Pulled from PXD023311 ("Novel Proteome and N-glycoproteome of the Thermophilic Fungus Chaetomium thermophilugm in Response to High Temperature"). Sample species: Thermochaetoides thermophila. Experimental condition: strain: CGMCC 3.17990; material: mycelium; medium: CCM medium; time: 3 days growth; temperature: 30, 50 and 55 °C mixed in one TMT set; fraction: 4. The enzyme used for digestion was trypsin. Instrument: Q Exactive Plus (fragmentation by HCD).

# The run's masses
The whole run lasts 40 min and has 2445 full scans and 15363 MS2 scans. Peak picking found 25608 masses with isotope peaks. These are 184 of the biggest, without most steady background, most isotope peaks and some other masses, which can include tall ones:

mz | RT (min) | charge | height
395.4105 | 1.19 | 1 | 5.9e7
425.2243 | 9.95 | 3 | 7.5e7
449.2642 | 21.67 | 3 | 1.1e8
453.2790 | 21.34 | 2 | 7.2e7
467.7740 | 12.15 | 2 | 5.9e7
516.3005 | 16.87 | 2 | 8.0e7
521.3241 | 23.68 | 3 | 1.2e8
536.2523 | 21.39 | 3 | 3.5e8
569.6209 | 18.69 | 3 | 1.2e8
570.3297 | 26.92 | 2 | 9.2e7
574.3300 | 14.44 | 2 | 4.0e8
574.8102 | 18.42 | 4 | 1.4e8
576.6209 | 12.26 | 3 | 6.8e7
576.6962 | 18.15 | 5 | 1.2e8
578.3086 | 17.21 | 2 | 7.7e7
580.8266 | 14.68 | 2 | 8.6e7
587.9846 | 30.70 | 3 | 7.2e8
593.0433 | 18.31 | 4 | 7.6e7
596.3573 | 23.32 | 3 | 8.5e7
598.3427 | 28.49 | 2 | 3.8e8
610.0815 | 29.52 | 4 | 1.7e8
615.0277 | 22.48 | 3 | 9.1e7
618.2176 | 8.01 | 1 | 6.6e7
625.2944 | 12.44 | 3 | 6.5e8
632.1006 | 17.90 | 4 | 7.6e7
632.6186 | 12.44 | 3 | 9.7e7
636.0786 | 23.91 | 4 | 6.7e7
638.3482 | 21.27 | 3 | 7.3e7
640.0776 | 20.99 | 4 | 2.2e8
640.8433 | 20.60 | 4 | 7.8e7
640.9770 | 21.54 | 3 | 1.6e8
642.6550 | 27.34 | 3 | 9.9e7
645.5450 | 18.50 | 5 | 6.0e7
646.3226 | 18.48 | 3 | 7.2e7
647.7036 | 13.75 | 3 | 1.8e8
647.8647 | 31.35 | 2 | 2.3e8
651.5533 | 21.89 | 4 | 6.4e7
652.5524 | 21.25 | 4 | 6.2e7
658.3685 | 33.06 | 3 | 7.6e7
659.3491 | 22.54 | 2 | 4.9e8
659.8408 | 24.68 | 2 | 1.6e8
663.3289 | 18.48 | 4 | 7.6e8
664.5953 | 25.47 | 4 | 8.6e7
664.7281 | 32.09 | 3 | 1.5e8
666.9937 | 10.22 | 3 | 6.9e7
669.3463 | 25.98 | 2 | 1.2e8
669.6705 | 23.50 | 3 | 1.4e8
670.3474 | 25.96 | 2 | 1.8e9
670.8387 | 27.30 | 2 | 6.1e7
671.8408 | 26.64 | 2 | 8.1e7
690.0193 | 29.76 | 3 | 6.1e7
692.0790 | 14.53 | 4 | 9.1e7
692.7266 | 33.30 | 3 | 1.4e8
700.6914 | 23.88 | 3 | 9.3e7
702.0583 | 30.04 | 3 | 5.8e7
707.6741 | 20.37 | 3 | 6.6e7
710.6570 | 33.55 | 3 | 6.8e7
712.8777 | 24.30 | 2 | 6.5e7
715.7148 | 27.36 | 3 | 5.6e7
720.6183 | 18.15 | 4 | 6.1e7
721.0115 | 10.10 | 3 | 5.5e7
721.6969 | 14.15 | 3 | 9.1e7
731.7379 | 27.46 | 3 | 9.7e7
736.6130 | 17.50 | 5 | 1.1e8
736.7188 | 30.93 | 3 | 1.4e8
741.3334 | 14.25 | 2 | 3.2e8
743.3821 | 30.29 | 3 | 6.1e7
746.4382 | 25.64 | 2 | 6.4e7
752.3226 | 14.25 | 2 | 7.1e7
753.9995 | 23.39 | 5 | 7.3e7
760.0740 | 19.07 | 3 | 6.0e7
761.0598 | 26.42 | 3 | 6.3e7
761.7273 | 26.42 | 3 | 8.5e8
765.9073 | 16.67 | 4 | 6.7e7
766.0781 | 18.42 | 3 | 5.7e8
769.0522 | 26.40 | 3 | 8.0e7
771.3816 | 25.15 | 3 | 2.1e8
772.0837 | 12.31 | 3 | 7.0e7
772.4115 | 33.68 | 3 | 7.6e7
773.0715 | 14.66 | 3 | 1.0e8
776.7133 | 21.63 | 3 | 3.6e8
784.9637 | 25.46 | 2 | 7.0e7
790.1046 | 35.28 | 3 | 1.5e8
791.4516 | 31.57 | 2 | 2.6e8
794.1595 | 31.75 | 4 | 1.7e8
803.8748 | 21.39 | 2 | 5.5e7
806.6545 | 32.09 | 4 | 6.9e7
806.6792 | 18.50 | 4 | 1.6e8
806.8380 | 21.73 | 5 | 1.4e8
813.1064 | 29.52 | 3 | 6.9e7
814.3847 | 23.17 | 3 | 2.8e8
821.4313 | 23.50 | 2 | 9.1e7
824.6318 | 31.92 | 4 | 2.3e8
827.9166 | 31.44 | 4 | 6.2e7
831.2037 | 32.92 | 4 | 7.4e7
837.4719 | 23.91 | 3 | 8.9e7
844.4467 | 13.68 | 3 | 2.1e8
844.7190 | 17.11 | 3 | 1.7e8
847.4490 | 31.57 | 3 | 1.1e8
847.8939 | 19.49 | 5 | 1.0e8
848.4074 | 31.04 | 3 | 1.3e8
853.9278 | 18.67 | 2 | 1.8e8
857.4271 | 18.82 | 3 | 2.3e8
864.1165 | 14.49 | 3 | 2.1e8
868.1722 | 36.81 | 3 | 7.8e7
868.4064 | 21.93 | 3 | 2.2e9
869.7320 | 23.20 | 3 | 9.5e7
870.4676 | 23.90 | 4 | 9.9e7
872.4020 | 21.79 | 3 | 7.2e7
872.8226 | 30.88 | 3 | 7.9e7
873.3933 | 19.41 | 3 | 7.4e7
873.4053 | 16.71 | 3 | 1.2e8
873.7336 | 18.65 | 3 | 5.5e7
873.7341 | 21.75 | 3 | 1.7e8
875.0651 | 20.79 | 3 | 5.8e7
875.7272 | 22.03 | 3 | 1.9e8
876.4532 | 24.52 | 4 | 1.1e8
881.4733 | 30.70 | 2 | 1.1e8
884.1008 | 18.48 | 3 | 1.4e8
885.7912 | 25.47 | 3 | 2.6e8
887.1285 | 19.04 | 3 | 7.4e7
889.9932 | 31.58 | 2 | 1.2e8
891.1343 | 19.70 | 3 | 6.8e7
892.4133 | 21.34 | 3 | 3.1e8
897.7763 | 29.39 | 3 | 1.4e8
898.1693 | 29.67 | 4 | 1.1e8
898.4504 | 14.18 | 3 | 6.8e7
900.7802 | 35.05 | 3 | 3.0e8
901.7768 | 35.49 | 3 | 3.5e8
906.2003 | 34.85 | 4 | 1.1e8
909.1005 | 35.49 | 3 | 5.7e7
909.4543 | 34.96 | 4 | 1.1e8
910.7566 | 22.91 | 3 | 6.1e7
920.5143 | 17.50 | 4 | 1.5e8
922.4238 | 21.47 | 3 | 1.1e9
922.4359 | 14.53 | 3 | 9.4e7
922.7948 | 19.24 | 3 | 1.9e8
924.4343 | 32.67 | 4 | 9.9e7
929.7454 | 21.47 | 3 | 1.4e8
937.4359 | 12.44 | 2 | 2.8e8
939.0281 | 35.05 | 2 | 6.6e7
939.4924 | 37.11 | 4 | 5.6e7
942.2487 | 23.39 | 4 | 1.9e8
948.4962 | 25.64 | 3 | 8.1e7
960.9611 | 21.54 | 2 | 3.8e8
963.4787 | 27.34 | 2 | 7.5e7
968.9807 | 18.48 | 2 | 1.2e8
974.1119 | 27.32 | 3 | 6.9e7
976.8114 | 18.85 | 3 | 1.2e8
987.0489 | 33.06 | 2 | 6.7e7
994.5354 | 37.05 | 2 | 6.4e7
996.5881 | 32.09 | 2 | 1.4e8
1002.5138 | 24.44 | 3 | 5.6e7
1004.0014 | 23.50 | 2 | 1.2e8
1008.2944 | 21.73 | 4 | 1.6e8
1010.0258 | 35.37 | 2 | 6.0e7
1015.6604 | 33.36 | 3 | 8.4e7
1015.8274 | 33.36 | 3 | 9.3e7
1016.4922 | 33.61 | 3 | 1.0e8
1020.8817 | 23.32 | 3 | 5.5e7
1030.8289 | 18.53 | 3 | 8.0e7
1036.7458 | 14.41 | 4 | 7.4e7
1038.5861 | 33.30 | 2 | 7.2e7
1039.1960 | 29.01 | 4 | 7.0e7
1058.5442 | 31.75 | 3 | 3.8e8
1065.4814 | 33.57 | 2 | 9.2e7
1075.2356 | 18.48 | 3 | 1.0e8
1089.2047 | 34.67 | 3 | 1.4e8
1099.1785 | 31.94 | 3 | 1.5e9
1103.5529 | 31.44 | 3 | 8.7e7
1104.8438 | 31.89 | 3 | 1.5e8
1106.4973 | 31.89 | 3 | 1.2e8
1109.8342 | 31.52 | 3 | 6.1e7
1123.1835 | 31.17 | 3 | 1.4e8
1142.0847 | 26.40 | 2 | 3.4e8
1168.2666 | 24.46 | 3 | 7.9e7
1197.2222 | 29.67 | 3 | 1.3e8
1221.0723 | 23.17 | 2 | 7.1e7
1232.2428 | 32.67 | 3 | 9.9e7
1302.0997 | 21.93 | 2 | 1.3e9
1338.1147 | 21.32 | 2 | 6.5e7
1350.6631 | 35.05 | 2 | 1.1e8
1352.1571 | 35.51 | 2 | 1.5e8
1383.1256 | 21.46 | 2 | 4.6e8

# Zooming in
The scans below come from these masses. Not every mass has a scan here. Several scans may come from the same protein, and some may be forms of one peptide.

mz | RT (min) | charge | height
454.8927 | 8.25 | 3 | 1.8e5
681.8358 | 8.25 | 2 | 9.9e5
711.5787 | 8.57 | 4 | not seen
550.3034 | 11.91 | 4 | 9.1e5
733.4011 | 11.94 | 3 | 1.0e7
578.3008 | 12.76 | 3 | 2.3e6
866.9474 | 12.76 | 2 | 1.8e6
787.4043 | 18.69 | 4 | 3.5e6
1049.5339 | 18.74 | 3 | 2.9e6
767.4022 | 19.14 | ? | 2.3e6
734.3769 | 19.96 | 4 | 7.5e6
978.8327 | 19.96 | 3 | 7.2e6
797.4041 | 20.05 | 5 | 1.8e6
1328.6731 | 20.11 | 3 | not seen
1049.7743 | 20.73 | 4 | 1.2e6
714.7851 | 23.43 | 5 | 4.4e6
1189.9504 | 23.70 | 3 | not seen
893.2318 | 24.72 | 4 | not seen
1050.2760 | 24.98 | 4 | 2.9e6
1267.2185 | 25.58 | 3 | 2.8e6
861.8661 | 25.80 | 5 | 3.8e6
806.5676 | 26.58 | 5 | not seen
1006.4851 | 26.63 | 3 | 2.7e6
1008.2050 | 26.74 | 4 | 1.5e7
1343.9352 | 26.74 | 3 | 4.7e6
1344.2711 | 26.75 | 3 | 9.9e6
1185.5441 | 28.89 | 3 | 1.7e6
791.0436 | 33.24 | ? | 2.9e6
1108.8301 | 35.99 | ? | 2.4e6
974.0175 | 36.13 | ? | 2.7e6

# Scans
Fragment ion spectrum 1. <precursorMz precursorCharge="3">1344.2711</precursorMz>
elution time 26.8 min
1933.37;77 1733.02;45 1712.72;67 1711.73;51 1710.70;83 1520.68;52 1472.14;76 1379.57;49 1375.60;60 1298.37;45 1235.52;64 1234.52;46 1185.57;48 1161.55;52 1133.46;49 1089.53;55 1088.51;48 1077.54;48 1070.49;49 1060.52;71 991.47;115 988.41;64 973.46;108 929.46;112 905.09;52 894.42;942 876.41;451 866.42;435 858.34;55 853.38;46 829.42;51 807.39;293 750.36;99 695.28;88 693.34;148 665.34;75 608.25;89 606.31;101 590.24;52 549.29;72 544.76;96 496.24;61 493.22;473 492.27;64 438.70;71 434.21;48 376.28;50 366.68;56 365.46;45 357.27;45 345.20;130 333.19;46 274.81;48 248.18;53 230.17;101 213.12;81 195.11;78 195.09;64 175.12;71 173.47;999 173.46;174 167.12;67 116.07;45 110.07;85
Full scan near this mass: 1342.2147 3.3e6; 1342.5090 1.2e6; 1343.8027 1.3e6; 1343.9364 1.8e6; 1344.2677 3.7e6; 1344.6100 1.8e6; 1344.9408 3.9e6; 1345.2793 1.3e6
Shortlist: {"(tmt)-DFGGSGGSPPPPPSGAQQFGHGAPSEYTFQYSN(deam)C(cam)TGR as its M+1 isotope": "likely, 65%", "(tmt)-DFGGSGGSPPPPPSGAQQ(deam)FGHGAPSEYTFQYSN(deam)C(cam)TGR": "long shot, 10%", "(tmt)-DFGGSGGSPPPPPSGAQ(deam)QFGHGAPSEYTFQYSN(deam)C(cam)TGR": "long shot, 10%"}
Assigned peaks under the best match: 175.12 (y1) | 333.19 (y3) | 493.22 (y4) | 608.25 (y5) | 695.28 (y6) | 858.34 (y7) | 1133.46 (y9) | 1234.52 (y10) | 1710.70 (y14) | 988.41 (y17++) | 345.20 (b1) | 492.27 (b2) | 549.29 (b3) | 606.31 (b4) | 693.34 (b5) | 750.36 (b6) | 807.39 (b7) | 894.42 (b8) | 991.47 (b9) | 1088.51 (b10) | 1185.57 (b11) | 590.24 (y5-H2O) | 1379.57 (y11-H2O) | 876.41 (b8-H2O) | 973.46 (b9-H2O) | 1070.49 (b10-H2O) | 665.34 (a5) | 866.42 (a8) | 1060.52 (a10) | 167.12 (PP-CO internal) | 195.09 (GH internal) | 195.11 (PP internal) | 110.07 (imm(H)) | 230.17 (tag ion) | 1089.53 (b10 13C) | 1235.52 (y10 13C)

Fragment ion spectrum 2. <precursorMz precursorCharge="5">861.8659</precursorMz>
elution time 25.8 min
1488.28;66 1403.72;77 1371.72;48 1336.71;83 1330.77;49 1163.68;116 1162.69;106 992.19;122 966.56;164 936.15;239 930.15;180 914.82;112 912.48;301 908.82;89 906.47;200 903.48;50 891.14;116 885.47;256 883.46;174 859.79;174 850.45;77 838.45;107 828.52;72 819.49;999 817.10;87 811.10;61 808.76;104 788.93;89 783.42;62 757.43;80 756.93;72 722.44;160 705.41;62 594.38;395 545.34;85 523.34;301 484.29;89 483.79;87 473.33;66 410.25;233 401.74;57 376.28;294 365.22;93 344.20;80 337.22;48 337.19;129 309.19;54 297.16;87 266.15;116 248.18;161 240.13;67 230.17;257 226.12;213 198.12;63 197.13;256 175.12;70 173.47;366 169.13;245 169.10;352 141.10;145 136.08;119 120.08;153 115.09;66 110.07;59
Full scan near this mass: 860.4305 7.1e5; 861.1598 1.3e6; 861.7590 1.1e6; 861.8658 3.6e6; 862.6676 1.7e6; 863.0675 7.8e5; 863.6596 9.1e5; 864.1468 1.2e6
Shortlist: {"(tmt)-TVGGSTK(tmt)PQM(ox)DNRPTTTTTQASAPAPAPVFPQAFK(tmt) as its M+1 isotope": "very likely, 85%"}
Assigned peaks: 376.28 (y1) | 523.34 (y2) | 594.38 (y3) | 722.44 (y4) | 819.49 (y5) | 410.25 (y5++) | 966.56 (y6) | 483.79 (y6++) | 1162.69 (y8) | 1330.77 (y10) | 545.34 (b7++) | 788.93 (b11++) | 783.42 (b18+++) | 817.10 (b19+++) | 859.79 (b20+++) | 883.46 (b21+++) | 912.48 (b22+++) | 1403.72 (b23++) | 936.15 (b23+++) | 992.19 (b25+++) | 705.41 (y4-NH3) | 401.74 (y5-NH3++) | 141.10 (AP-CO internal) | 169.10 (AP internal) | 169.13 (PV-CO internal) | 197.13 (PV internal) | 198.12 (PQ-CO internal) | 226.12 (PQ internal) | 240.13 (APA internal) | 266.15 (PAP internal) | 297.16 (PQA internal) | 337.19 (APAP internal) | 344.20 (PVF internal) | 365.22 (PAPV internal) | 120.08 (imm(F)) | 230.17 (tag ion) | 484.29 (y6++ 13C)

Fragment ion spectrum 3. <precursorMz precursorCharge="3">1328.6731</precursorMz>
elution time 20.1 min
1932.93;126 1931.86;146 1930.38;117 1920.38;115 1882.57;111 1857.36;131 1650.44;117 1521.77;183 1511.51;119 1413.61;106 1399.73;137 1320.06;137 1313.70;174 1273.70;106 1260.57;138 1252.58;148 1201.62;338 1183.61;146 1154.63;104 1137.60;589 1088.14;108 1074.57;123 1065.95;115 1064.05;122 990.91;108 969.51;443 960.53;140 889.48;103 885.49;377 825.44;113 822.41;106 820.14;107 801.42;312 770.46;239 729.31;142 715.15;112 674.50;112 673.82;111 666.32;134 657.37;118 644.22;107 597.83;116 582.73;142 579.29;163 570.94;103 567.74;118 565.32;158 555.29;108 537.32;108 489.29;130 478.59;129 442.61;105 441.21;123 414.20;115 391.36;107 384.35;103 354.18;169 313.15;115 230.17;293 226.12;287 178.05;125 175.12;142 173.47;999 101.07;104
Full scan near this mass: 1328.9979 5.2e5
Shortlist: {"(tmt)-TSAPAIDSTQPTPQPSQQPAQTPESAPAPAPTQSVNR as its M+1 isotope": "very likely, 85%"}
Assigned peaks: 175.12 (y1) | 801.42 (y7) | 969.51 (y9) | 1137.60 (y11) | 1521.77 (y15) | 489.29 (b3) | 657.37 (b5) | 770.46 (b6) | 885.49 (b7) | 1201.62 (b10) | 1399.73 (b12) | 1183.61 (b10-H2O) | 313.15 (QPS internal) | 354.18 (QQP internal) | 414.20 (STQP internal) | 441.21 (QPSQ internal) | 666.32 (PQPSQQ internal) | 101.07 (imm(Q)) | 230.17 (tag ion)

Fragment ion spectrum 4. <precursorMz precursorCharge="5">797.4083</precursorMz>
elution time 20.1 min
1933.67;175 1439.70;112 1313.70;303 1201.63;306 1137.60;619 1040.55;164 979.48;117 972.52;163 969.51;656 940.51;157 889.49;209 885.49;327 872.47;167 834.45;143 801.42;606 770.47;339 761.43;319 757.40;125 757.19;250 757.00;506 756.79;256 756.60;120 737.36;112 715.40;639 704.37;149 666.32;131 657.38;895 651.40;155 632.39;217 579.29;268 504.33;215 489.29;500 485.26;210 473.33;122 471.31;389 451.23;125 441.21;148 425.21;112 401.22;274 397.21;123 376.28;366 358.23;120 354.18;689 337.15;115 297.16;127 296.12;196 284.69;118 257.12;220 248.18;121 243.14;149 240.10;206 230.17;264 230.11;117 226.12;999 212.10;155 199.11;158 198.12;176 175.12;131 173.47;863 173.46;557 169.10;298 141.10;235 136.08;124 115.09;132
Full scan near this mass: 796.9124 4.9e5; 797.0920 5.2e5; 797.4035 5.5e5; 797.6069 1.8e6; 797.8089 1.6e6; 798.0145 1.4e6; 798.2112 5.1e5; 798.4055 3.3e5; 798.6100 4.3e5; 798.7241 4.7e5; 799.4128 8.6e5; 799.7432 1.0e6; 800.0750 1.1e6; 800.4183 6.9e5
Shortlist: {"(tmt)-TSAPAIDSTQPTPQPSQQPAQTPESAPAPAPTQSVNR": "very likely, 90%"}
Assigned peaks: 175.12 (y1) | 704.37 (y6) | 801.42 (y7) | 401.22 (y7++) | 872.47 (y8) | 969.51 (y9) | 485.26 (y9++) | 1040.55 (y10) | 1137.60 (y11) | 489.29 (b3) | 657.38 (b5) | 770.47 (b6) | 885.49 (b7) | 972.52 (b8) | 1201.63 (b10) | 297.16 (QPA internal) | 354.18 (QQP internal) | 397.21 (PAID internal) | 425.21 (QQPA internal) | 441.21 (QPSQ internal) | 666.32 (PQPSQQ internal) | 230.17 (tag ion)

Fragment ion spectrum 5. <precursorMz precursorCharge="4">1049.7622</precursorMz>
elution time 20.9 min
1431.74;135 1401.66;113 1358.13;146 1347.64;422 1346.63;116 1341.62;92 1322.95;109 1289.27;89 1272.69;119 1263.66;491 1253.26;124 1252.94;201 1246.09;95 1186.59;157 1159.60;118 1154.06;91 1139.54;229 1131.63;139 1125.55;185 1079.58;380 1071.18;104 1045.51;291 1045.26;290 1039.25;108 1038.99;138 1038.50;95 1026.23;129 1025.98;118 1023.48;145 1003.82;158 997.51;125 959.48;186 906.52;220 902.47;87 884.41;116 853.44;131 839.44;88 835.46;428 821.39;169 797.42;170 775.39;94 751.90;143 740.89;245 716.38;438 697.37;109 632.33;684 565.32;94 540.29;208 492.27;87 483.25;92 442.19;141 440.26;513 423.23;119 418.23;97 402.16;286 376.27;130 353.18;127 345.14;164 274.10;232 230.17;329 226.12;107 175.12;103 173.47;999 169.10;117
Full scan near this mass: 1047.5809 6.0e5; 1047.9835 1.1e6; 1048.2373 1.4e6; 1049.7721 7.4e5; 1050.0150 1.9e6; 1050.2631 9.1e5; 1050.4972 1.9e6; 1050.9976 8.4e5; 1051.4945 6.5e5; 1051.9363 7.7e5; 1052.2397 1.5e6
Shortlist: {"(tmt)-TGSSSGDTNK(tmt)SPGAPDSYRPASSEVDNSFATPEPPAR as its M+1 isotope": "very likely, 85%"}
Assigned peaks: 175.12 (y1) | 440.26 (y4) | 1186.59 (y11) | 1139.54 (y21++) | 1358.13 (y26++) | 1401.66 (y27++) | 1125.55 (y30+++) | 821.39 (b7) | 697.37 (b10++) | 740.89 (b11++) | 853.44 (b14++) | 959.48 (b16++) | 775.39 (b19+++) | 1003.82 (b26+++) | 423.23 (y4-NH3) | 1154.06 (b19-NH3++) | 1045.26 (precursor-NH3++++) | 226.12 (PGA internal) | 274.10 (GDT internal) | 230.17 (tag ion) | 1045.51 (precursor-NH3++++ 13C)

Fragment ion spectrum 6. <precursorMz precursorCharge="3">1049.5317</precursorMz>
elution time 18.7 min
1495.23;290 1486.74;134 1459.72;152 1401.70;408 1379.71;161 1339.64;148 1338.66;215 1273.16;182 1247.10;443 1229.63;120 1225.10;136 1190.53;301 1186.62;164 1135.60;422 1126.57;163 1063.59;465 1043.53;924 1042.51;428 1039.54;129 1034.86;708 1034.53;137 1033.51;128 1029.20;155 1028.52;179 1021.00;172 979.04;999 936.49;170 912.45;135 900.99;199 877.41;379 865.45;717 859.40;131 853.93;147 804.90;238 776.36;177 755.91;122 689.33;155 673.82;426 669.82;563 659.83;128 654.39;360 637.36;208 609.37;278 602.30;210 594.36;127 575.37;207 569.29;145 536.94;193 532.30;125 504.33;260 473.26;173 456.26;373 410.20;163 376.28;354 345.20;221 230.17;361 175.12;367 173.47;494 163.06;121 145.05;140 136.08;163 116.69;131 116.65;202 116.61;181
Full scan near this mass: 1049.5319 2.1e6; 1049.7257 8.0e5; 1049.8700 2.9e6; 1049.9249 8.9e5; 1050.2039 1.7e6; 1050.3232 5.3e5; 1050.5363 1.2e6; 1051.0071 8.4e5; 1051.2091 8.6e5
Shortlist: {"(tmt)-DGAESSTPTDRPPVQGTGTPPTNPPVSVR": "very likely, 90%"}
Assigned peaks: 175.12 (y1) | 654.39 (y6) | 1063.59 (y10) | 532.30 (y10++) | 900.99 (y18++) | 979.04 (y19++) | 1135.60 (y22++) | 1229.63 (y24++) | 1273.16 (y25++) | 1401.70 (y28++) | 345.20 (b1) | 473.26 (b3) | 602.30 (b4) | 689.33 (b5) | 776.36 (b6) | 877.41 (b7) | 1190.53 (b10) | 673.82 (b11++) | 1042.51 (b19++) | 1247.10 (b23++) | 1486.74 (b28++) | 637.36 (y6-NH3) | 859.40 (b7-H2O) | 1033.51 (b19-H2O++) | 1043.53 (precursor-H2O+++) | 410.20 (PPTN internal) | 230.17 (tag ion)

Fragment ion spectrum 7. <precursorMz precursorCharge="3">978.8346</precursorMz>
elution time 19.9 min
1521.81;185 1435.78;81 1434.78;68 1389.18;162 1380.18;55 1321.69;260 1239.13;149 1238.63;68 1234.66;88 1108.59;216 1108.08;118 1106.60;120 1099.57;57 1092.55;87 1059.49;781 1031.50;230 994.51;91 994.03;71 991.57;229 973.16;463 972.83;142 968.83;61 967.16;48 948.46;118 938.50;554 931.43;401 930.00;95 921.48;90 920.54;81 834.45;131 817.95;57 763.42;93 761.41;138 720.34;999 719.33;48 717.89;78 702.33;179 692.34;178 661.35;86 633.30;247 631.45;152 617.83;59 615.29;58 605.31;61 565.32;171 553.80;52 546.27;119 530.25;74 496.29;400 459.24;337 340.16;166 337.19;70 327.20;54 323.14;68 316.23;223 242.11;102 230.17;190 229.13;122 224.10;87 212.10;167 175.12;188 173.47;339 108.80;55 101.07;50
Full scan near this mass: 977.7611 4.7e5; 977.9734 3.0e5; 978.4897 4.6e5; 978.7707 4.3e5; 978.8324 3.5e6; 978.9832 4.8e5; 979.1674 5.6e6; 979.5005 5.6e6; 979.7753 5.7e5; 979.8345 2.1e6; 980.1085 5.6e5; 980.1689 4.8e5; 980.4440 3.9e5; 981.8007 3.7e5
Shortlist: {"(tmt)-GGDSSSPNQPGSISLSQDASSDVK(tmt)R": "near certain, 99%"}
Assigned peaks: 175.12 (y1) | 631.45 (y3) | 316.23 (y3++) | 920.54 (y6) | 991.57 (y7) | 496.29 (y7++) | 1106.60 (y8) | 553.80 (y8++) | 1234.66 (y9) | 617.83 (y9++) | 1321.69 (y10) | 661.35 (y10++) | 1434.78 (y11) | 717.89 (y11++) | 1521.81 (y12) | 761.41 (y12++) | 817.95 (y13++) | 938.50 (y16++) | 1108.08 (y19++) | 1238.63 (y22++) | 459.24 (b3) | 546.27 (b4) | 633.30 (b5) | 720.34 (b6) | 931.43 (b8) | 1059.49 (b9) | 930.00 (y16-NH3++) | 994.03 (y17-NH3++) | 1099.57 (y19-NH3++) | 615.29 (b5-H2O) | 702.33 (b6-H2O) | 605.31 (a5) | 692.34 (a6) | 1031.50 (a9) | 972.83 (precursor-H2O+++) | 973.16 (precursor-NH3+++) | 212.10 (PN internal) | 224.10 (PGS-H2O internal) | 242.11 (PGS internal) | 340.16 (PNQ internal) | 101.07 (imm(Q)) | 230.17 (tag ion) | 1108.59 (y19++ 13C) | 1239.13 (y22++ 13C) | 1435.78 (y11 13C)

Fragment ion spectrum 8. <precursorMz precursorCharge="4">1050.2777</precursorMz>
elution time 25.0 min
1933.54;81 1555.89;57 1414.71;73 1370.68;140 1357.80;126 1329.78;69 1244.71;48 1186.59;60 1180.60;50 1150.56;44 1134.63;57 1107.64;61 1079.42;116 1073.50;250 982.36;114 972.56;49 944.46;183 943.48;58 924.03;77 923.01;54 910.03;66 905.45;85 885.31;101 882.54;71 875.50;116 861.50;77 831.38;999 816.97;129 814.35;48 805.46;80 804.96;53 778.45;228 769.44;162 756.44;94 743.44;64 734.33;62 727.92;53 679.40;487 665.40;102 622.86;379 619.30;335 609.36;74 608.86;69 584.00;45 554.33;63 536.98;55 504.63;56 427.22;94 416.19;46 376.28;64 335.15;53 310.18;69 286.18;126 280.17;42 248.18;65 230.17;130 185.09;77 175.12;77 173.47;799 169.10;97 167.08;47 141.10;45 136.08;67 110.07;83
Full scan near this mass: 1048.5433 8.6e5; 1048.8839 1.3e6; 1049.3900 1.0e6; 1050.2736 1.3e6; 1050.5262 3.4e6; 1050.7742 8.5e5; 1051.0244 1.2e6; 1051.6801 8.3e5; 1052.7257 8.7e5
Shortlist: {"(tmt)-RAPISQPQHIPTPPPPPPESEDDDPSIEIPDGQVC(cam)R": "near certain, 99%"}
Assigned peaks: 175.12 (y1) | 335.15 (y2) | 619.30 (y5) | 734.33 (y6) | 831.38 (y7) | 416.19 (y7++) | 944.46 (y8) | 1073.50 (y9) | 1186.59 (y10) | 1370.68 (y12) | 882.54 (b6) | 1107.64 (b8) | 554.33 (b8++) | 1244.71 (b9) | 622.86 (b9++) | 1357.80 (b10) | 679.40 (b10++) | 727.92 (b11++) | 1555.89 (b12) | 778.45 (b12++) | 875.50 (b14++) | 584.00 (b14+++) | 924.03 (b15++) | 972.56 (b16++) | 1414.71 (b24++) | 943.48 (b24+++) | 814.35 (y7-NH3) | 769.44 (b12-H2O++) | 141.10 (AP-CO internal) | 167.08 (PS-H2O internal) | 169.10 (AP internal) | 185.09 (PS internal) | 427.22 (PSIE internal) | 110.07 (imm(H)) | 230.17 (tag ion)

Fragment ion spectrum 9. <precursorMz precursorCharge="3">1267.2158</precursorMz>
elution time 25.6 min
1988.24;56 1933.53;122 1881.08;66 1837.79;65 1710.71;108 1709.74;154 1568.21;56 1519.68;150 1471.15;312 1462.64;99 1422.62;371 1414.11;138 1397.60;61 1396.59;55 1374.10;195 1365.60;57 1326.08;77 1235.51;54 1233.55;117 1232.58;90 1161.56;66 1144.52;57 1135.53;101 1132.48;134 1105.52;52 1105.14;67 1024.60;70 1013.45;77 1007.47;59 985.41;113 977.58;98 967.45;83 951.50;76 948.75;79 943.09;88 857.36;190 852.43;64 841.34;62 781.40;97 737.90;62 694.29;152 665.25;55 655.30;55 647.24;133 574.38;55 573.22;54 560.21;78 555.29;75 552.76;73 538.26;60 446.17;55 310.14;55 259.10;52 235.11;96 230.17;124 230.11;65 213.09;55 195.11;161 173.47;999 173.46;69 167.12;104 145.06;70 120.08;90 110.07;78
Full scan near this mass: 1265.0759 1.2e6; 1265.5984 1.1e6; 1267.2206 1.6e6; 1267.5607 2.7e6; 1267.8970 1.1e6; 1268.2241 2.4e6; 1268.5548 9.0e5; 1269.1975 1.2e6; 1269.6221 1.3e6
Shortlist: {"DFGGSGGSPPPPPSGAQQFGHGAPSEYTFQYSNC(cam)TGR": "very likely, 90%"}
Assigned peaks: 694.29 (y6) | 857.36 (y7) | 985.41 (y8) | 1132.48 (y9) | 1233.55 (y10) | 1396.59 (y11) | 1709.74 (y14) | 1837.79 (y16) | 1374.10 (y25++) | 1422.62 (y26++) | 1471.15 (y27++) | 1519.68 (y28++) | 1568.21 (y29++) | 665.25 (b8) | 1365.60 (b16) | 1414.11 (y26-NH3++) | 1462.64 (y27-NH3++) | 446.17 (b5-H2O) | 560.21 (b7-H2O) | 647.24 (b8-H2O) | 841.34 (b10-H2O) | 1326.08 (b28-NH3++) | 235.11 (a2) | 145.06 (GS internal) | 167.12 (PP-CO internal) | 195.11 (PP internal) | 259.10 (GGSG internal) | 538.26 (PPSGAQ internal) | 110.07 (imm(H)) | 120.08 (imm(F)) | 1397.60 (y11 13C)

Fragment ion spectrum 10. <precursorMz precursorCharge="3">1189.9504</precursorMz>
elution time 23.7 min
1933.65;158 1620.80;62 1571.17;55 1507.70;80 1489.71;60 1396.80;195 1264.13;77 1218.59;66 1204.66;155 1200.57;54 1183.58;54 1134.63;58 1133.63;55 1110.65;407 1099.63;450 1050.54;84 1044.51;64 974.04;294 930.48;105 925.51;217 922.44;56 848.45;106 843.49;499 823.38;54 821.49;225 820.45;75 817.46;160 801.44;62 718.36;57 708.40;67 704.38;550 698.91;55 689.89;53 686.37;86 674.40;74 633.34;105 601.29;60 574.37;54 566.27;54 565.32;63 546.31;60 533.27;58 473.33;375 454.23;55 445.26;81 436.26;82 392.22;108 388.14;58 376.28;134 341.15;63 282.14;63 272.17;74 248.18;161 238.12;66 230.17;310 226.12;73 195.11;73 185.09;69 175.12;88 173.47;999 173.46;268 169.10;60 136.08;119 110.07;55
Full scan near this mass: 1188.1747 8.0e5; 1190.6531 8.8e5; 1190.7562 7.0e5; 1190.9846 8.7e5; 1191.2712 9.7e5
Shortlist: {"(tmt)-NTTSAPENSSSTTLPPPSTAPTVPITNSNPK(tmt) as its M+1 isotope": "near certain, 99%"}
Assigned peaks: 376.28 (y1) | 473.33 (y2) | 674.40 (y4) | 1099.63 (y8) | 1396.80 (y11) | 698.91 (y11++) | 925.51 (y16++) | 974.04 (y17++) | 445.26 (b2) | 546.31 (b3) | 633.34 (b4) | 704.38 (b5) | 801.44 (b6) | 930.48 (b7) | 1044.51 (b8) | 1218.59 (b10) | 1507.70 (b13) | 1620.80 (b14) | 689.89 (y11-H2O++) | 686.37 (b5-H2O) | 1200.57 (b10-H2O) | 1489.71 (b13-H2O) | 282.14 (PPS internal) | 341.15 (PEN internal) | 454.23 (PPSTA internal) | 230.17 (tag ion)

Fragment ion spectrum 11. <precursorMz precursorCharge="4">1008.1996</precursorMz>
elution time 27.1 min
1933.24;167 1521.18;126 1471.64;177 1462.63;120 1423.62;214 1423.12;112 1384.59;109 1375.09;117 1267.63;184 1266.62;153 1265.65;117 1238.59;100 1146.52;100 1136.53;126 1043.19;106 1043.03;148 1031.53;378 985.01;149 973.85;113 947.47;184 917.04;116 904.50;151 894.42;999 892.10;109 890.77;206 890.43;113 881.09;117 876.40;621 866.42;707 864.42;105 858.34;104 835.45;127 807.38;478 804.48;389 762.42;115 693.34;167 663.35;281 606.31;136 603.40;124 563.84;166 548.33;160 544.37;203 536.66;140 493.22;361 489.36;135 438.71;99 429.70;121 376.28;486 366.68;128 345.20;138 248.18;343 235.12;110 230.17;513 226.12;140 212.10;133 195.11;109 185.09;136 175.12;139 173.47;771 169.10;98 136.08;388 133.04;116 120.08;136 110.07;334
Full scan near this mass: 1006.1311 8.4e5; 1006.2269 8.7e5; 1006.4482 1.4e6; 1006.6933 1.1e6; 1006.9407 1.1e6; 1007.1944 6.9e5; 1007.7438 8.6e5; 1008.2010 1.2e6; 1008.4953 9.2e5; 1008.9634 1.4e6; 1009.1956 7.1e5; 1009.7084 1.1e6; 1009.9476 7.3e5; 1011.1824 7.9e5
Shortlist: {"(tmt)-DFGGSGGSPPPPPSGAQQFGHGAPSEYTFQYSN(deam)C(cam)TGR": "very likely, 85%"}
Assigned peaks: 175.12 (y1) | 493.22 (y4) | 858.34 (y7) | 1423.12 (y26++) | 1471.64 (y27++) | 345.20 (b1) | 606.31 (b4) | 693.34 (b5) | 807.38 (b7) | 894.42 (b8) | 1462.63 (y27-H2O++) | 876.40 (b8-H2O) | 866.42 (a8) | 226.12 (GAP internal) | 110.07 (imm(H)) | 120.08 (imm(F)) | 133.04 (imm(C(cam))) | 136.08 (imm(Y)) | 230.17 (tag ion) | 1423.62 (y26++ 13C)

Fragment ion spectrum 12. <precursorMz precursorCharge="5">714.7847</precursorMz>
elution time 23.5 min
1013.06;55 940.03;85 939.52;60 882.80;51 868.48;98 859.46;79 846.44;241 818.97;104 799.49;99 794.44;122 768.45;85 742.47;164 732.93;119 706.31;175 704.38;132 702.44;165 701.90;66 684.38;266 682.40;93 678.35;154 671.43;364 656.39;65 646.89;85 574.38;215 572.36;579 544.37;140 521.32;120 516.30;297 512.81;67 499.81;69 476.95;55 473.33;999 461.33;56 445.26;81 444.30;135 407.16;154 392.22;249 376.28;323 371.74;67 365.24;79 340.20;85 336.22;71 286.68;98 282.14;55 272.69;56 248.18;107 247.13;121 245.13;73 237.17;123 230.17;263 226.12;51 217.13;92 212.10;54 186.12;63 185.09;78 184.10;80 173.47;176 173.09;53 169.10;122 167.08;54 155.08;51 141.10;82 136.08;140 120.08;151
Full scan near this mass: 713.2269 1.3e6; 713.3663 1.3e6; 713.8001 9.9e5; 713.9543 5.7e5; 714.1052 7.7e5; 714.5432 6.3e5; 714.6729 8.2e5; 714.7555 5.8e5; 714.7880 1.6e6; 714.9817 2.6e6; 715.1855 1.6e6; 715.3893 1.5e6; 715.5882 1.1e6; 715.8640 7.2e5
Shortlist: {"(tmt)-NTTSAPENSSSTTLPPPSTAPTVPITNSNPK(tmt) as its M+3 isotope": "toss-up, 50%"}
Assigned peaks: 376.28 (y1) | 473.33 (y2) | 237.17 (y2++) | 445.26 (b2) | 704.38 (b5) | 656.39 (y4-H2O) | 868.48 (y15-NH3++) | 282.14 (PPS internal) | 230.17 (tag ion)

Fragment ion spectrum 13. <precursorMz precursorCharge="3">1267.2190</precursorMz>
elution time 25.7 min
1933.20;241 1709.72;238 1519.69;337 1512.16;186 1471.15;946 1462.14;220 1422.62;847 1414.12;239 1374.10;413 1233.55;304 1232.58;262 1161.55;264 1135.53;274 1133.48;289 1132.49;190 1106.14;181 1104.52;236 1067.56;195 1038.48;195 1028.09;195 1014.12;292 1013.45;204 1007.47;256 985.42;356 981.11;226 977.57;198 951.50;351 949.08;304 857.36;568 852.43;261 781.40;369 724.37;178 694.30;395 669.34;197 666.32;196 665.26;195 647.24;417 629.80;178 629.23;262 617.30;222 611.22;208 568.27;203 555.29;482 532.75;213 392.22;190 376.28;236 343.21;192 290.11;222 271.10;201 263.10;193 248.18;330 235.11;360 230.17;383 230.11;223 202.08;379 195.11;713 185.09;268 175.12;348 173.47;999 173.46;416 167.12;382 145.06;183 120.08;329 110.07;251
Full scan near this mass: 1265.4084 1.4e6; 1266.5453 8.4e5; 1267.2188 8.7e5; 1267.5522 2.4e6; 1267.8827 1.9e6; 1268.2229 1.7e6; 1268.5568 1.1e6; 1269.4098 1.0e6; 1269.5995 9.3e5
Same precursor as scan 9 and at about the same time. Recurring here: that scan's y7, y8, y9, y14, y25++, y26++, y27++ and y28++.
Shortlist: {"DFGGSGGSPPPPPSGAQQFGHGAPSEYTFQYSNC(cam)TGR": "very likely, 90%"}
Assigned peaks: 175.12 (y1) | 694.30 (y6) | 857.36 (y7) | 985.42 (y8) | 1132.49 (y9) | 1709.72 (y14) | 1374.10 (y25++) | 1422.62 (y26++) | 1471.15 (y27++) | 1519.69 (y28++) | 263.10 (b2) | 665.26 (b8) | 1414.12 (y26-NH3++) | 1462.14 (y27-H2O++) | 647.24 (b8-H2O) | 235.11 (a2) | 202.08 (GGS internal) | 110.07 (imm(H)) | 120.08 (imm(F))

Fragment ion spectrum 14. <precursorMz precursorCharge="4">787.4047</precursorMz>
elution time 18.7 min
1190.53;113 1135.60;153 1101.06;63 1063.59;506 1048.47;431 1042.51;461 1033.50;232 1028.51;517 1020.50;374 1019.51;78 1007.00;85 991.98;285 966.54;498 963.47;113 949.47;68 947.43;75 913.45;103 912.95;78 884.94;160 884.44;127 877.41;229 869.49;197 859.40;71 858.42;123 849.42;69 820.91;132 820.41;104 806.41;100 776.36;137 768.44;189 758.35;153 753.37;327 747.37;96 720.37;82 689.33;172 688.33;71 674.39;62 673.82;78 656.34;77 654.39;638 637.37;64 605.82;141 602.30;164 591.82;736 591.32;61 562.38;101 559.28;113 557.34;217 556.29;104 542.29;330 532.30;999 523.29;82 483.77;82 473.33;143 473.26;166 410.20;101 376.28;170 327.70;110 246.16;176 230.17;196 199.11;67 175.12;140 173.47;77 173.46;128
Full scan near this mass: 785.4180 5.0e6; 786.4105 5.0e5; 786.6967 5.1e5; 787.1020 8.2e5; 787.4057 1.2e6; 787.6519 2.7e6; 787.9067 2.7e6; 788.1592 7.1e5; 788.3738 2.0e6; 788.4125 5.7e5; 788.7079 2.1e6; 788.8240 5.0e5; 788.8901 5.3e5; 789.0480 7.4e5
Same neutral mass as scan 6, in a different charge state and at about the same time. Shared peaks include that scan's b10, b11++, b19++, y1, y6, y10, y10++ and y22++.
Shortlist: {"(tmt)-DGAESSTPTDRPPVQGTGTPPTNPPVSVR": "near certain, 99%"}
Assigned peaks: 175.12 (y1) | 557.34 (y5) | 654.39 (y6) | 327.70 (y6++) | 768.44 (y7) | 869.49 (y8) | 966.54 (y9) | 483.77 (y9++) | 1063.59 (y10) | 532.30 (y10++) | 1135.60 (y22++) | 473.26 (b3) | 602.30 (b4) | 689.33 (b5) | 776.36 (b6) | 877.41 (b7) | 1190.53 (b10) | 673.82 (b11++) | 820.41 (b14++) | 884.44 (b15++) | 912.95 (b16++) | 963.47 (b17++) | 991.98 (b18++) | 1042.51 (b19++) | 637.37 (y6-NH3) | 523.29 (y10-H2O++) | 758.35 (b6-H2O) | 859.40 (b7-H2O) | 1033.50 (b19-H2O++) | 849.42 (a7) | 199.11 (TP internal) | 410.20 (PPTN internal) | 230.17 (tag ion) | 820.91 (b14++ 13C) | 884.94 (b15++ 13C) | 913.45 (b16++ 13C)

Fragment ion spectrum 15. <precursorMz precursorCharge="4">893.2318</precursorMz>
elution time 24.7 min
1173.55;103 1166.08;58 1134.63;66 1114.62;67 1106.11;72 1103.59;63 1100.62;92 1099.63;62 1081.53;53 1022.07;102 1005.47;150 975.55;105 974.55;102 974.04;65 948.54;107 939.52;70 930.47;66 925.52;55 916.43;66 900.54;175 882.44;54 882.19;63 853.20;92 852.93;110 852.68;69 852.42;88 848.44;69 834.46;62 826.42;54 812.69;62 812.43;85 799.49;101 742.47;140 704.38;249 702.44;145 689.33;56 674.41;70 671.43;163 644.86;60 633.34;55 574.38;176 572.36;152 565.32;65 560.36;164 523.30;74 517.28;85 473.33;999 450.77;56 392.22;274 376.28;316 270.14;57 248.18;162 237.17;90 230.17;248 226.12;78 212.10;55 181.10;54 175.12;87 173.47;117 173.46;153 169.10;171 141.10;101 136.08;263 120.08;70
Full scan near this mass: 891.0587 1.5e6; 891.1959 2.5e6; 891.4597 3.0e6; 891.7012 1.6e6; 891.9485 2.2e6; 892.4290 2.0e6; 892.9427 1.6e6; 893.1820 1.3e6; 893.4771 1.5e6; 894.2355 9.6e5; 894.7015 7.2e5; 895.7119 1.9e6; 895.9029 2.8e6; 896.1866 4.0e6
Shortlist: {"(tmt)-NTTSAPENSSSTTLPPPSTAPTVPITNSNPK(tmt) as its M+3 isotope": "likely, 80%", "(tmt)-NTTSAPEN(deam)SSSTTLPPPSTAPTVPITNSNPK(tmt) as its M+2 isotope": "long shot, 5%"}
Either deamidation, or the instrument picked a heavier isotope.
Assigned peaks under the best match: 376.28 (y1) | 473.33 (y2) | 237.17 (y2++) | 674.41 (y4) | 1099.63 (y8) | 925.52 (y16++) | 974.04 (y17++) | 633.34 (b4) | 704.38 (b5) | 930.47 (b7) | 1022.07 (y18-NH3++) | 270.14 (TAP internal) | 230.17 (tag ion) | 974.55 (y17++ 13C)

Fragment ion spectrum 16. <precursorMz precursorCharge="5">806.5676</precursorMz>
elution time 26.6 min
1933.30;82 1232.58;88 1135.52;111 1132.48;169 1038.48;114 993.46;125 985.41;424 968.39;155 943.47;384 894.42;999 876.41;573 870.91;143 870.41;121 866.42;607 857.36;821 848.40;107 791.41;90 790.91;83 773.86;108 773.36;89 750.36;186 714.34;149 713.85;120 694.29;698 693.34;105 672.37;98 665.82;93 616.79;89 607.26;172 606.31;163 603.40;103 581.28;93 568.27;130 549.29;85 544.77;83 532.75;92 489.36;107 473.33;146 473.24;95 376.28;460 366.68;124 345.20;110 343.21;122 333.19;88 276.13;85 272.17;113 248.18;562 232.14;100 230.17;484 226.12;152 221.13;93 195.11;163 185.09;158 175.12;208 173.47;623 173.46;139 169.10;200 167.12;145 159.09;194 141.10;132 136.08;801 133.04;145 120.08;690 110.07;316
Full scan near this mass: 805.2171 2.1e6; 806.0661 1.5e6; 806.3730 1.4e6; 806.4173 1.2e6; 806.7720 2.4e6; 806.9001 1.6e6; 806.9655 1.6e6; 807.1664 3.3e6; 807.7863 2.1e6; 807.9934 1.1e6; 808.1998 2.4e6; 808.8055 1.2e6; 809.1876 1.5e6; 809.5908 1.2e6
Relative to scan 13, this peptide measures about 229.17 Da heavier. Shared peaks include that scan's y1, y6, y7, y8 and y9. Shifted by that mass: that scan's b8 to 894.42.
Shortlist: {"(tmt)-DFGGSGGSPPPPPSGAQQFGHGAPSEYTFQYSNC(cam)TGR": "very likely, 90%"}
Assigned peaks: 175.12 (y1) | 232.14 (y2) | 333.19 (y3) | 607.26 (y5) | 694.29 (y6) | 857.36 (y7) | 985.41 (y8) | 1132.48 (y9) | 345.20 (b1) | 549.29 (b3) | 606.31 (b4) | 693.34 (b5) | 750.36 (b6) | 894.42 (b8) | 968.39 (y8-NH3) | 876.41 (b8-H2O) | 866.42 (a8) | 141.10 (AP-CO internal) | 167.12 (PP-CO internal) | 169.10 (AP internal) | 185.09 (SP internal) | 195.11 (PP internal) | 226.12 (GAP internal) | 276.13 (QF internal) | 110.07 (imm(H)) | 120.08 (imm(F)) | 133.04 (imm(C(cam))) | 136.08 (imm(Y)) | 230.17 (tag ion)

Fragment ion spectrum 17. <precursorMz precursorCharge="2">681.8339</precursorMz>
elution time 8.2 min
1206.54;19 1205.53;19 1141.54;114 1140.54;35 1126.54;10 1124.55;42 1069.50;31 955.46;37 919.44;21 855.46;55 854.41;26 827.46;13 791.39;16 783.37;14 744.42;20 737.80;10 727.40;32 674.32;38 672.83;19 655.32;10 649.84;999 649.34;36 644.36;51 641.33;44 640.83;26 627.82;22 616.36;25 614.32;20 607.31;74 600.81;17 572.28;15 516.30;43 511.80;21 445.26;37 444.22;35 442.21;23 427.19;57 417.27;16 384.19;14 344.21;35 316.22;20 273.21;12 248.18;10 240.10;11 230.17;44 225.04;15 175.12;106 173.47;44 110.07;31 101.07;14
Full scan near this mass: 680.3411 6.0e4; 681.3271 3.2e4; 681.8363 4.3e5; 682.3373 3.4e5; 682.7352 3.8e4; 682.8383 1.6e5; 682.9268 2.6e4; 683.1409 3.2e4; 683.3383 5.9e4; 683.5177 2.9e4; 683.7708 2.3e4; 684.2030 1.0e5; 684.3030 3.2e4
Shortlist: {"(tmt)-NTAQM(ox)QPGDR": "near certain, 99%"}
Assigned peaks: 175.12 (y1) | 444.22 (y4) | 572.28 (y5) | 344.21 (b1) | 445.26 (b2) | 516.30 (b3) | 644.36 (b4) | 791.39 (b5) | 919.44 (b6) | 427.19 (y4-NH3) | 655.32 (y6-CH4SO) | 783.37 (y7-CH4SO) | 854.41 (y8-CH4SO) | 955.46 (y9-CH4SO) | 727.40 (b5-CH4SO) | 855.46 (b6-CH4SO) | 1124.55 (b9-CH4SO) | 316.22 (a1) | 417.27 (a2) | 616.36 (a4) | 649.84 (precursor-CH4SO++) | 672.83 (precursor-H2O++) | 101.07 (imm(Q)) | 230.17 (tag ion)

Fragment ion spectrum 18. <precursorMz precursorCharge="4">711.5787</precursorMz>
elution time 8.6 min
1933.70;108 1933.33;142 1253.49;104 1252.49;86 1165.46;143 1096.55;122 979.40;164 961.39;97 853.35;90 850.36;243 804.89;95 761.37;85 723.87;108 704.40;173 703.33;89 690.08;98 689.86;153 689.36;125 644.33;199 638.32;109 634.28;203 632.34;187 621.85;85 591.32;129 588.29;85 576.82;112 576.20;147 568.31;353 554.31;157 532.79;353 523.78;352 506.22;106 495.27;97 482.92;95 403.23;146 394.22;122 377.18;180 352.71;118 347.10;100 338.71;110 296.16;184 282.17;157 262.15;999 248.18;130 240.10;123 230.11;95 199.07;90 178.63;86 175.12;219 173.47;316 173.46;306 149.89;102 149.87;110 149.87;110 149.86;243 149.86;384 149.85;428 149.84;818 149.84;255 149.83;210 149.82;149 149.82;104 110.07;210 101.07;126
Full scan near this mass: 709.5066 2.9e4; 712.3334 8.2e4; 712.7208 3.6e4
Shortlist: {"(tmt)-HSHITTTGAQGGSQSGEESEQENSR": "very likely, 90%"}
Assigned peaks: 175.12 (y1) | 262.15 (y2) | 591.32 (b3) | 296.16 (b3++) | 704.40 (b4) | 352.71 (b4++) | 403.23 (b5++) | 532.79 (b8++) | 568.31 (b9++) | 632.34 (b10++) | 689.36 (b12++) | 961.39 (y8-NH3) | 394.22 (b5-H2O++) | 495.27 (b7-H2O++) | 523.78 (b8-H2O++) | 723.87 (b13-H2O++) | 230.11 (TGA internal) | 101.07 (imm(Q)) | 110.07 (imm(H)) | 689.86 (b12++ 13C)

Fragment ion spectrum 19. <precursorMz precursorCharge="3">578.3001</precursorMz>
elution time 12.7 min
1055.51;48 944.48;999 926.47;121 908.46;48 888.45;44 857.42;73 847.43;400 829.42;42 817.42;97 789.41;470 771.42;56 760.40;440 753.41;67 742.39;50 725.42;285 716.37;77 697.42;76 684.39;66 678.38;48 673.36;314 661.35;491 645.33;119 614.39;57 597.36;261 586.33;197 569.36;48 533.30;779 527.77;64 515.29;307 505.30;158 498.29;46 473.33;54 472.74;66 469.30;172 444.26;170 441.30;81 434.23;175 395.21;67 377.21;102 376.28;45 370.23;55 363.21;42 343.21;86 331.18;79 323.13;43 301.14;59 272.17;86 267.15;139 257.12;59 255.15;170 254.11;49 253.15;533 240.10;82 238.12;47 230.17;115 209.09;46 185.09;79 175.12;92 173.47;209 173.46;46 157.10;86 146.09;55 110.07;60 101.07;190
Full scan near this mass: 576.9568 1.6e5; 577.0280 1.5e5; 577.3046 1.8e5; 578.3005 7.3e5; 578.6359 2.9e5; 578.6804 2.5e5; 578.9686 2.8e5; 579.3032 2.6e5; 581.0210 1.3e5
Shortlist: {"(tmt)-M(ox)GVQQPSSSAATAPR": "near certain, 99%"}
Assigned peaks: 175.12 (y1) | 272.17 (y2) | 343.21 (y3) | 444.26 (y4) | 515.29 (y5) | 586.33 (y6) | 673.36 (y7) | 760.40 (y8) | 847.43 (y9) | 944.48 (y10) | 472.74 (y10++) | 377.21 (b1) | 434.23 (b2) | 533.30 (b3) | 661.35 (b4) | 789.41 (b5) | 255.15 (y2-NH3) | 742.39 (y8-H2O) | 829.42 (y9-H2O) | 926.47 (y10-H2O) | 1055.51 (y11-NH3) | 527.77 (y11-H2O++) | 370.23 (b2-CH4SO) | 469.30 (b3-CH4SO) | 597.36 (b4-CH4SO) | 725.42 (b5-CH4SO) | 505.30 (a3) | 157.10 (GV internal) | 185.09 (PS internal) | 257.12 (QQ internal) | 101.07 (imm(Q)) | 230.17 (tag ion)

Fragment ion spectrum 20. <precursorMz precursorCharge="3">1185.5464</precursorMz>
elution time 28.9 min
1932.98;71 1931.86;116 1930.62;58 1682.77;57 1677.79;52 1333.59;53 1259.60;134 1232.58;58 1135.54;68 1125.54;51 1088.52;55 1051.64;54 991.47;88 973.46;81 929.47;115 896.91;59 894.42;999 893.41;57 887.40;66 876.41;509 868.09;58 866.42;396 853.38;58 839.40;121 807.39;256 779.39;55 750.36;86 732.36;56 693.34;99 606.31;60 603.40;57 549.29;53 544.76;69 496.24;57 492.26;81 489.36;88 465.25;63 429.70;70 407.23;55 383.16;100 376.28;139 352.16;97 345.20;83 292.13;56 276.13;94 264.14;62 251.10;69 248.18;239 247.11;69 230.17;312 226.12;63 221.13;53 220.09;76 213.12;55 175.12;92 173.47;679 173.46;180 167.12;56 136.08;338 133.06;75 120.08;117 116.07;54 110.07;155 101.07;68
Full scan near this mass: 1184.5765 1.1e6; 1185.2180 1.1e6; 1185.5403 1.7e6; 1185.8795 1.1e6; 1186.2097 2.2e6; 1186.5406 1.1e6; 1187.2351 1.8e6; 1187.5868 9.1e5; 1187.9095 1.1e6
Against scan 16, the neutral mass is about 474.18 Da lighter. Recurring here: that scan's b1, b3, b4, b5, b6 and b8.
Shortlist: {"(tmt)-DFGGSGGSPPPPPSGAQQFGHGAPSEYTFQYSN": "very likely, 90%"}
Assigned peaks: 133.06 (y1) | 220.09 (y2) | 383.16 (y3) | 345.20 (b1) | 492.26 (b2) | 549.29 (b3) | 606.31 (b4) | 693.34 (b5) | 750.36 (b6) | 807.39 (b7) | 894.42 (b8) | 991.47 (b9) | 1088.52 (b10) | 732.36 (b6-H2O) | 876.41 (b8-H2O) | 973.46 (b9-H2O) | 779.39 (a7) | 866.42 (a8) | 226.12 (GAP internal) | 251.10 (YS internal) | 264.14 (QY-CO internal) | 276.13 (QF internal) | 292.13 (QY internal) | 101.07 (imm(Q)) | 110.07 (imm(H)) | 120.08 (imm(F)) | 136.08 (imm(Y)) | 230.17 (tag ion)

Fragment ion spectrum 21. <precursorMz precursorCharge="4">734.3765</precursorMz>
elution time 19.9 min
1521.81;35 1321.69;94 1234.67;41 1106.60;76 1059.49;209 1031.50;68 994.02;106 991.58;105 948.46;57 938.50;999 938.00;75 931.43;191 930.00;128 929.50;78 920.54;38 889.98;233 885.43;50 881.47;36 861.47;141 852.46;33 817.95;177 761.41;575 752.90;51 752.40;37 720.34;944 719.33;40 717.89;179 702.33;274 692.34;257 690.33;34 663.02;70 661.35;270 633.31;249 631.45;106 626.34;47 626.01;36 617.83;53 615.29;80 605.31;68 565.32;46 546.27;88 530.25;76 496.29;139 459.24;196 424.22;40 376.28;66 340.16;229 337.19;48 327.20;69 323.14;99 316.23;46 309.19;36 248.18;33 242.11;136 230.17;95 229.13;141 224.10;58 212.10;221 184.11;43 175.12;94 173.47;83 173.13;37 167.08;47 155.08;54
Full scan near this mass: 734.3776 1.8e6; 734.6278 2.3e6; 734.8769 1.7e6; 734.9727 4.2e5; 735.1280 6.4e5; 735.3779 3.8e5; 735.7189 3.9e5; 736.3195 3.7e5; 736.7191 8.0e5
Same neutral mass as scan 7, at another charge and at about the same time. Recurring here: that scan's y9++, y10, y10++, y11++, y12, y12++, y13++ and y16++.
Shortlist: {"(tmt)-GGDSSSPNQPGSISLSQDASSDVK(tmt)R": "near certain, 99%"}
Assigned peaks: 175.12 (y1) | 631.45 (y3) | 316.23 (y3++) | 920.54 (y6) | 991.58 (y7) | 496.29 (y7++) | 1106.60 (y8) | 1234.67 (y9) | 617.83 (y9++) | 1321.69 (y10) | 661.35 (y10++) | 717.89 (y11++) | 1521.81 (y12) | 761.41 (y12++) | 817.95 (y13++) | 861.47 (y14++) | 889.98 (y15++) | 938.50 (y16++) | 626.01 (y16+++) | 459.24 (b3) | 546.27 (b4) | 633.31 (b5) | 720.34 (b6) | 931.43 (b8) | 1059.49 (b9) | 752.40 (y12-H2O++) | 752.90 (y12-NH3++) | 852.46 (y14-H2O++) | 929.50 (y16-H2O++) | 930.00 (y16-NH3++) | 994.02 (y17-NH3++) | 615.29 (b5-H2O) | 702.33 (b6-H2O) | 605.31 (a5) | 692.34 (a6) | 1031.50 (a9) | 155.08 (PG internal) | 184.11 (PN-CO internal) | 212.10 (PN internal) | 224.10 (PGS-H2O internal) | 242.11 (PGS internal) | 340.16 (PNQ internal) | 230.17 (tag ion) | 626.34 (y16+++ 13C)

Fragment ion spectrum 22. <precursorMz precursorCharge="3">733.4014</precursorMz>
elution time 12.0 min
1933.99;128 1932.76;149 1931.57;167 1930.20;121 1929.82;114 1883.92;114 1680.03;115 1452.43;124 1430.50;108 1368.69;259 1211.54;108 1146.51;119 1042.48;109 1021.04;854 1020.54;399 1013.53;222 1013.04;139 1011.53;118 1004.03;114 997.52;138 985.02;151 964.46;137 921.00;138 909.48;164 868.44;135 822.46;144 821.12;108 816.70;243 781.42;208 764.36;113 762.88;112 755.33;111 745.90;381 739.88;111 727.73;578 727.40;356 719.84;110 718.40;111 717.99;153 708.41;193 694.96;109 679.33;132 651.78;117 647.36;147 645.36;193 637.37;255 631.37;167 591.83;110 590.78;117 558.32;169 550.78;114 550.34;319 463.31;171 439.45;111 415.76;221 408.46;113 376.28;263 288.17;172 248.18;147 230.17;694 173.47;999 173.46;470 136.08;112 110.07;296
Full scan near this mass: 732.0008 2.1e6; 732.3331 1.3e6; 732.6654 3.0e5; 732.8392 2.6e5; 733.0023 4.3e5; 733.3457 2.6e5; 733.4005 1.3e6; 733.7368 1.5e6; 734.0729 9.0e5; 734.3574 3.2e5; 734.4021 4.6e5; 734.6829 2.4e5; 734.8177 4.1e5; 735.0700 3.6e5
Shortlist: {"(tmt)-ENK(tmt)PSTSSSNASSSK(tmt)": "near certain, 99%"}
Assigned peaks: 376.28 (y1) | 463.31 (y2) | 550.34 (y3) | 637.37 (y4) | 708.41 (y5) | 822.46 (y6) | 909.48 (y7) | 1368.69 (y12) | 415.76 (b3++) | 558.32 (b6++) | 645.36 (b8++) | 745.90 (b10++) | 781.42 (b11++) | 868.44 (b13++) | 727.40 (precursor-H2O+++) | 727.73 (precursor-NH3+++) | 230.17 (tag ion)

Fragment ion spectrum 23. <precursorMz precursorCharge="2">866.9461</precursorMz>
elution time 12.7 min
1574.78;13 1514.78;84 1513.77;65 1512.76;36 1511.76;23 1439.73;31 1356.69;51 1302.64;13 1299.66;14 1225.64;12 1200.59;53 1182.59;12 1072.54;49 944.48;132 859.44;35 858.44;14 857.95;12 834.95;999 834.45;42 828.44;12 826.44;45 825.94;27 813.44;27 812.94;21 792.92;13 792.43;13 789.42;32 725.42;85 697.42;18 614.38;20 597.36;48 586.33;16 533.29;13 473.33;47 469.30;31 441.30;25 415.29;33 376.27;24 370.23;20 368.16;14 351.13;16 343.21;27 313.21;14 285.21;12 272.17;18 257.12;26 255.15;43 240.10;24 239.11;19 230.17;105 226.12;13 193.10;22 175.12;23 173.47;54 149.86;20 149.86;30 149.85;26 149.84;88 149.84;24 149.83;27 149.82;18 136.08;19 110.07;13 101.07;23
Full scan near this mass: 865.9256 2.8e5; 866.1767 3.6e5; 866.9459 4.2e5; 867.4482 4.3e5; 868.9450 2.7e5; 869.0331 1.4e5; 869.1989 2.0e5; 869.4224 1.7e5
The same neutral mass as scan 19, at another charge and at about the same time. Recurring here: scan 19's b3, b5, y1, y2, y3, y6 and y10.
Shortlist: {"(tmt)-M(ox)GVQQPSSSAATAPR": "near certain, 99%"}
Assigned peaks: 175.12 (y1) | 272.17 (y2) | 343.21 (y3) | 586.33 (y6) | 944.48 (y10) | 1072.54 (y11) | 1200.59 (y12) | 1299.66 (y13) | 1356.69 (y14) | 533.29 (b3) | 789.42 (b5) | 255.15 (y2-NH3) | 1182.59 (y12-H2O) | 370.23 (b2-CH4SO) | 469.30 (b3-CH4SO) | 597.36 (b4-CH4SO) | 725.42 (b5-CH4SO) | 834.95 (precursor-CH4SO++) | 857.95 (precursor-H2O++) | 858.44 (precursor-NH3++) | 101.07 (imm(Q)) | 230.17 (tag ion)

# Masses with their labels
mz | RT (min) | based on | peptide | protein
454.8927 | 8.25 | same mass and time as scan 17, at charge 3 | (tmt)-NTAQM(ox)QPGDR | Putative oxysterol binding protein (G0SDA8)
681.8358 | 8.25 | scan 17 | (tmt)-NTAQM(ox)QPGDR | Putative oxysterol binding protein (G0SDA8)
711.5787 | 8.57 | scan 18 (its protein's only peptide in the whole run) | (tmt)-HSHITTTGAQGGSQSGEESEQENSR | Nuclear rim protein 1 (G0S3R9) (rests on one peptide)
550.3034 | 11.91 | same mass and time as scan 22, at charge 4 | (tmt)-ENK(tmt)PSTSSSNASSSK(tmt) | Putative transcription factor (G0SDI4)
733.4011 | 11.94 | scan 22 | (tmt)-ENK(tmt)PSTSSSNASSSK(tmt) | Putative transcription factor (G0SDI4)
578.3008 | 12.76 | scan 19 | (tmt)-M(ox)GVQQPSSSAATAPR | Putative oxysterol binding protein (G0SDA8)
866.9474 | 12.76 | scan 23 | (tmt)-M(ox)GVQQPSSSAATAPR | Putative oxysterol binding protein (G0SDA8)
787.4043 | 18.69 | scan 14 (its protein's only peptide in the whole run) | (tmt)-DGAESSTPTDRPPVQGTGTPPTNPPVSVR | Cytochrome b561 domain-containing protein (G0S6A6) (rests on one peptide)
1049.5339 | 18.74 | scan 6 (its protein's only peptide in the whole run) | (tmt)-DGAESSTPTDRPPVQGTGTPPTNPPVSVR | Cytochrome b561 domain-containing protein (G0S6A6) (rests on one peptide)
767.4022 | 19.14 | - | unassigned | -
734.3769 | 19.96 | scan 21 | (tmt)-GGDSSSPNQPGSISLSQDASSDVK(tmt)R | Putative transcription factor (G0SDI4)
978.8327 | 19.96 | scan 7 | (tmt)-GGDSSSPNQPGSISLSQDASSDVK(tmt)R | Putative transcription factor (G0SDI4)
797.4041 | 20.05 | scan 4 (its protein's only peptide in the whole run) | (tmt)-TSAPAIDSTQPTPQPSQQPAQTPESAPAPAPTQSVNR | Stress response protein NST1 (G0S4J8) (rests on one peptide)
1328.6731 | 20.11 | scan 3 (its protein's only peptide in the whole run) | (tmt)-TSAPAIDSTQPTPQPSQQPAQTPESAPAPAPTQSVNR as its M+1 isotope | Stress response protein NST1 (G0S4J8) (rests on one peptide)
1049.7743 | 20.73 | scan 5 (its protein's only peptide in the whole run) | (tmt)-TGSSSGDTNK(tmt)SPGAPDSYRPASSEVDNSFATPEPPAR as its M+1 isotope | Uncharacterized protein (G0S5W6) (rests on one peptide)
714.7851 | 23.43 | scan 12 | (tmt)-NTTSAPENSSSTTLPPPSTAPTVPITNSNPK(tmt) as its M+3 isotope (only a guess) | Putative transcription factor (G0SDI4), if the peptide is right
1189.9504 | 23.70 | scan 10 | (tmt)-NTTSAPENSSSTTLPPPSTAPTVPITNSNPK(tmt) as its M+1 isotope | Putative transcription factor (G0SDI4)
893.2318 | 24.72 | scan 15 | (tmt)-NTTSAPENSSSTTLPPPSTAPTVPITNSNPK(tmt) as its M+3 isotope (uncertain) | Putative transcription factor (G0SDI4)
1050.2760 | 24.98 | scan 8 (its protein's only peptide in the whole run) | (tmt)-RAPISQPQHIPTPPPPPPESEDDDPSIEIPDGQVC(cam)R | Uncharacterized protein (G0SEX8) (rests on one peptide)
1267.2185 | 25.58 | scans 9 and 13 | DFGGSGGSPPPPPSGAQQFGHGAPSEYTFQYSNC(cam)TGR | Peptidase C14 caspase domain-containing protein (G0SI51)
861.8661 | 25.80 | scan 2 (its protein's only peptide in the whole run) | (tmt)-TVGGSTK(tmt)PQM(ox)DNRPTTTTTQASAPAPAPVFPQAFK(tmt) as its M+1 isotope | BHLH domain-containing protein (G0SA14) (rests on one peptide)
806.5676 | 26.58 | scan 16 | (tmt)-DFGGSGGSPPPPPSGAQQFGHGAPSEYTFQYSNC(cam)TGR | Peptidase C14 caspase domain-containing protein (G0SI51)
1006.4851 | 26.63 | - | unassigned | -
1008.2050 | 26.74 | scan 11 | (tmt)-DFGGSGGSPPPPPSGAQQFGHGAPSEYTFQYSN(deam)C(cam)TGR | Peptidase C14 caspase domain-containing protein (G0SI51)
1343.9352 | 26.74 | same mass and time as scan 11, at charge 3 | (tmt)-DFGGSGGSPPPPPSGAQQFGHGAPSEYTFQYSN(deam)C(cam)TGR | Peptidase C14 caspase domain-containing protein (G0SI51)
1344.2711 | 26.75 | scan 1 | (tmt)-DFGGSGGSPPPPPSGAQQFGHGAPSEYTFQYSN(deam)C(cam)TGR as its M+1 isotope (modification uncertain) | Peptidase C14 caspase domain-containing protein (G0SI51)
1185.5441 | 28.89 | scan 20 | (tmt)-DFGGSGGSPPPPPSGAQQFGHGAPSEYTFQYSN | Peptidase C14 caspase domain-containing protein (G0SI51)
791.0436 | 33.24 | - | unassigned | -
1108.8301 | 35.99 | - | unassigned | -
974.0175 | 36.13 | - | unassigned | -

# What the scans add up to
- Scans 1, 9, 11, 13, 16 and 20: 2 peptides of Peptidase C14 caspase domain-containing protein (CTHT_0074520, G0SI51, Chaetomium thermophilum). These scans cover residues 79-115 of its 412 residues.
- Scans 7, 10, 15, 21 and 22: 3 peptides of Putative transcription factor (CTHT_0051900, G0SDI4, Chaetomium thermophilum). These scans cover residues 11-35, 75-105 and 471-485 of its 619 residues. Scan 12 may belong here too.
- Scans 17, 19 and 23: 2 peptides of Putative oxysterol binding protein (CTHT_0051110, G0SDA8, Chaetomium thermophilum). These scans cover residues 543-557 and 2340-2349 of its 2394 residues.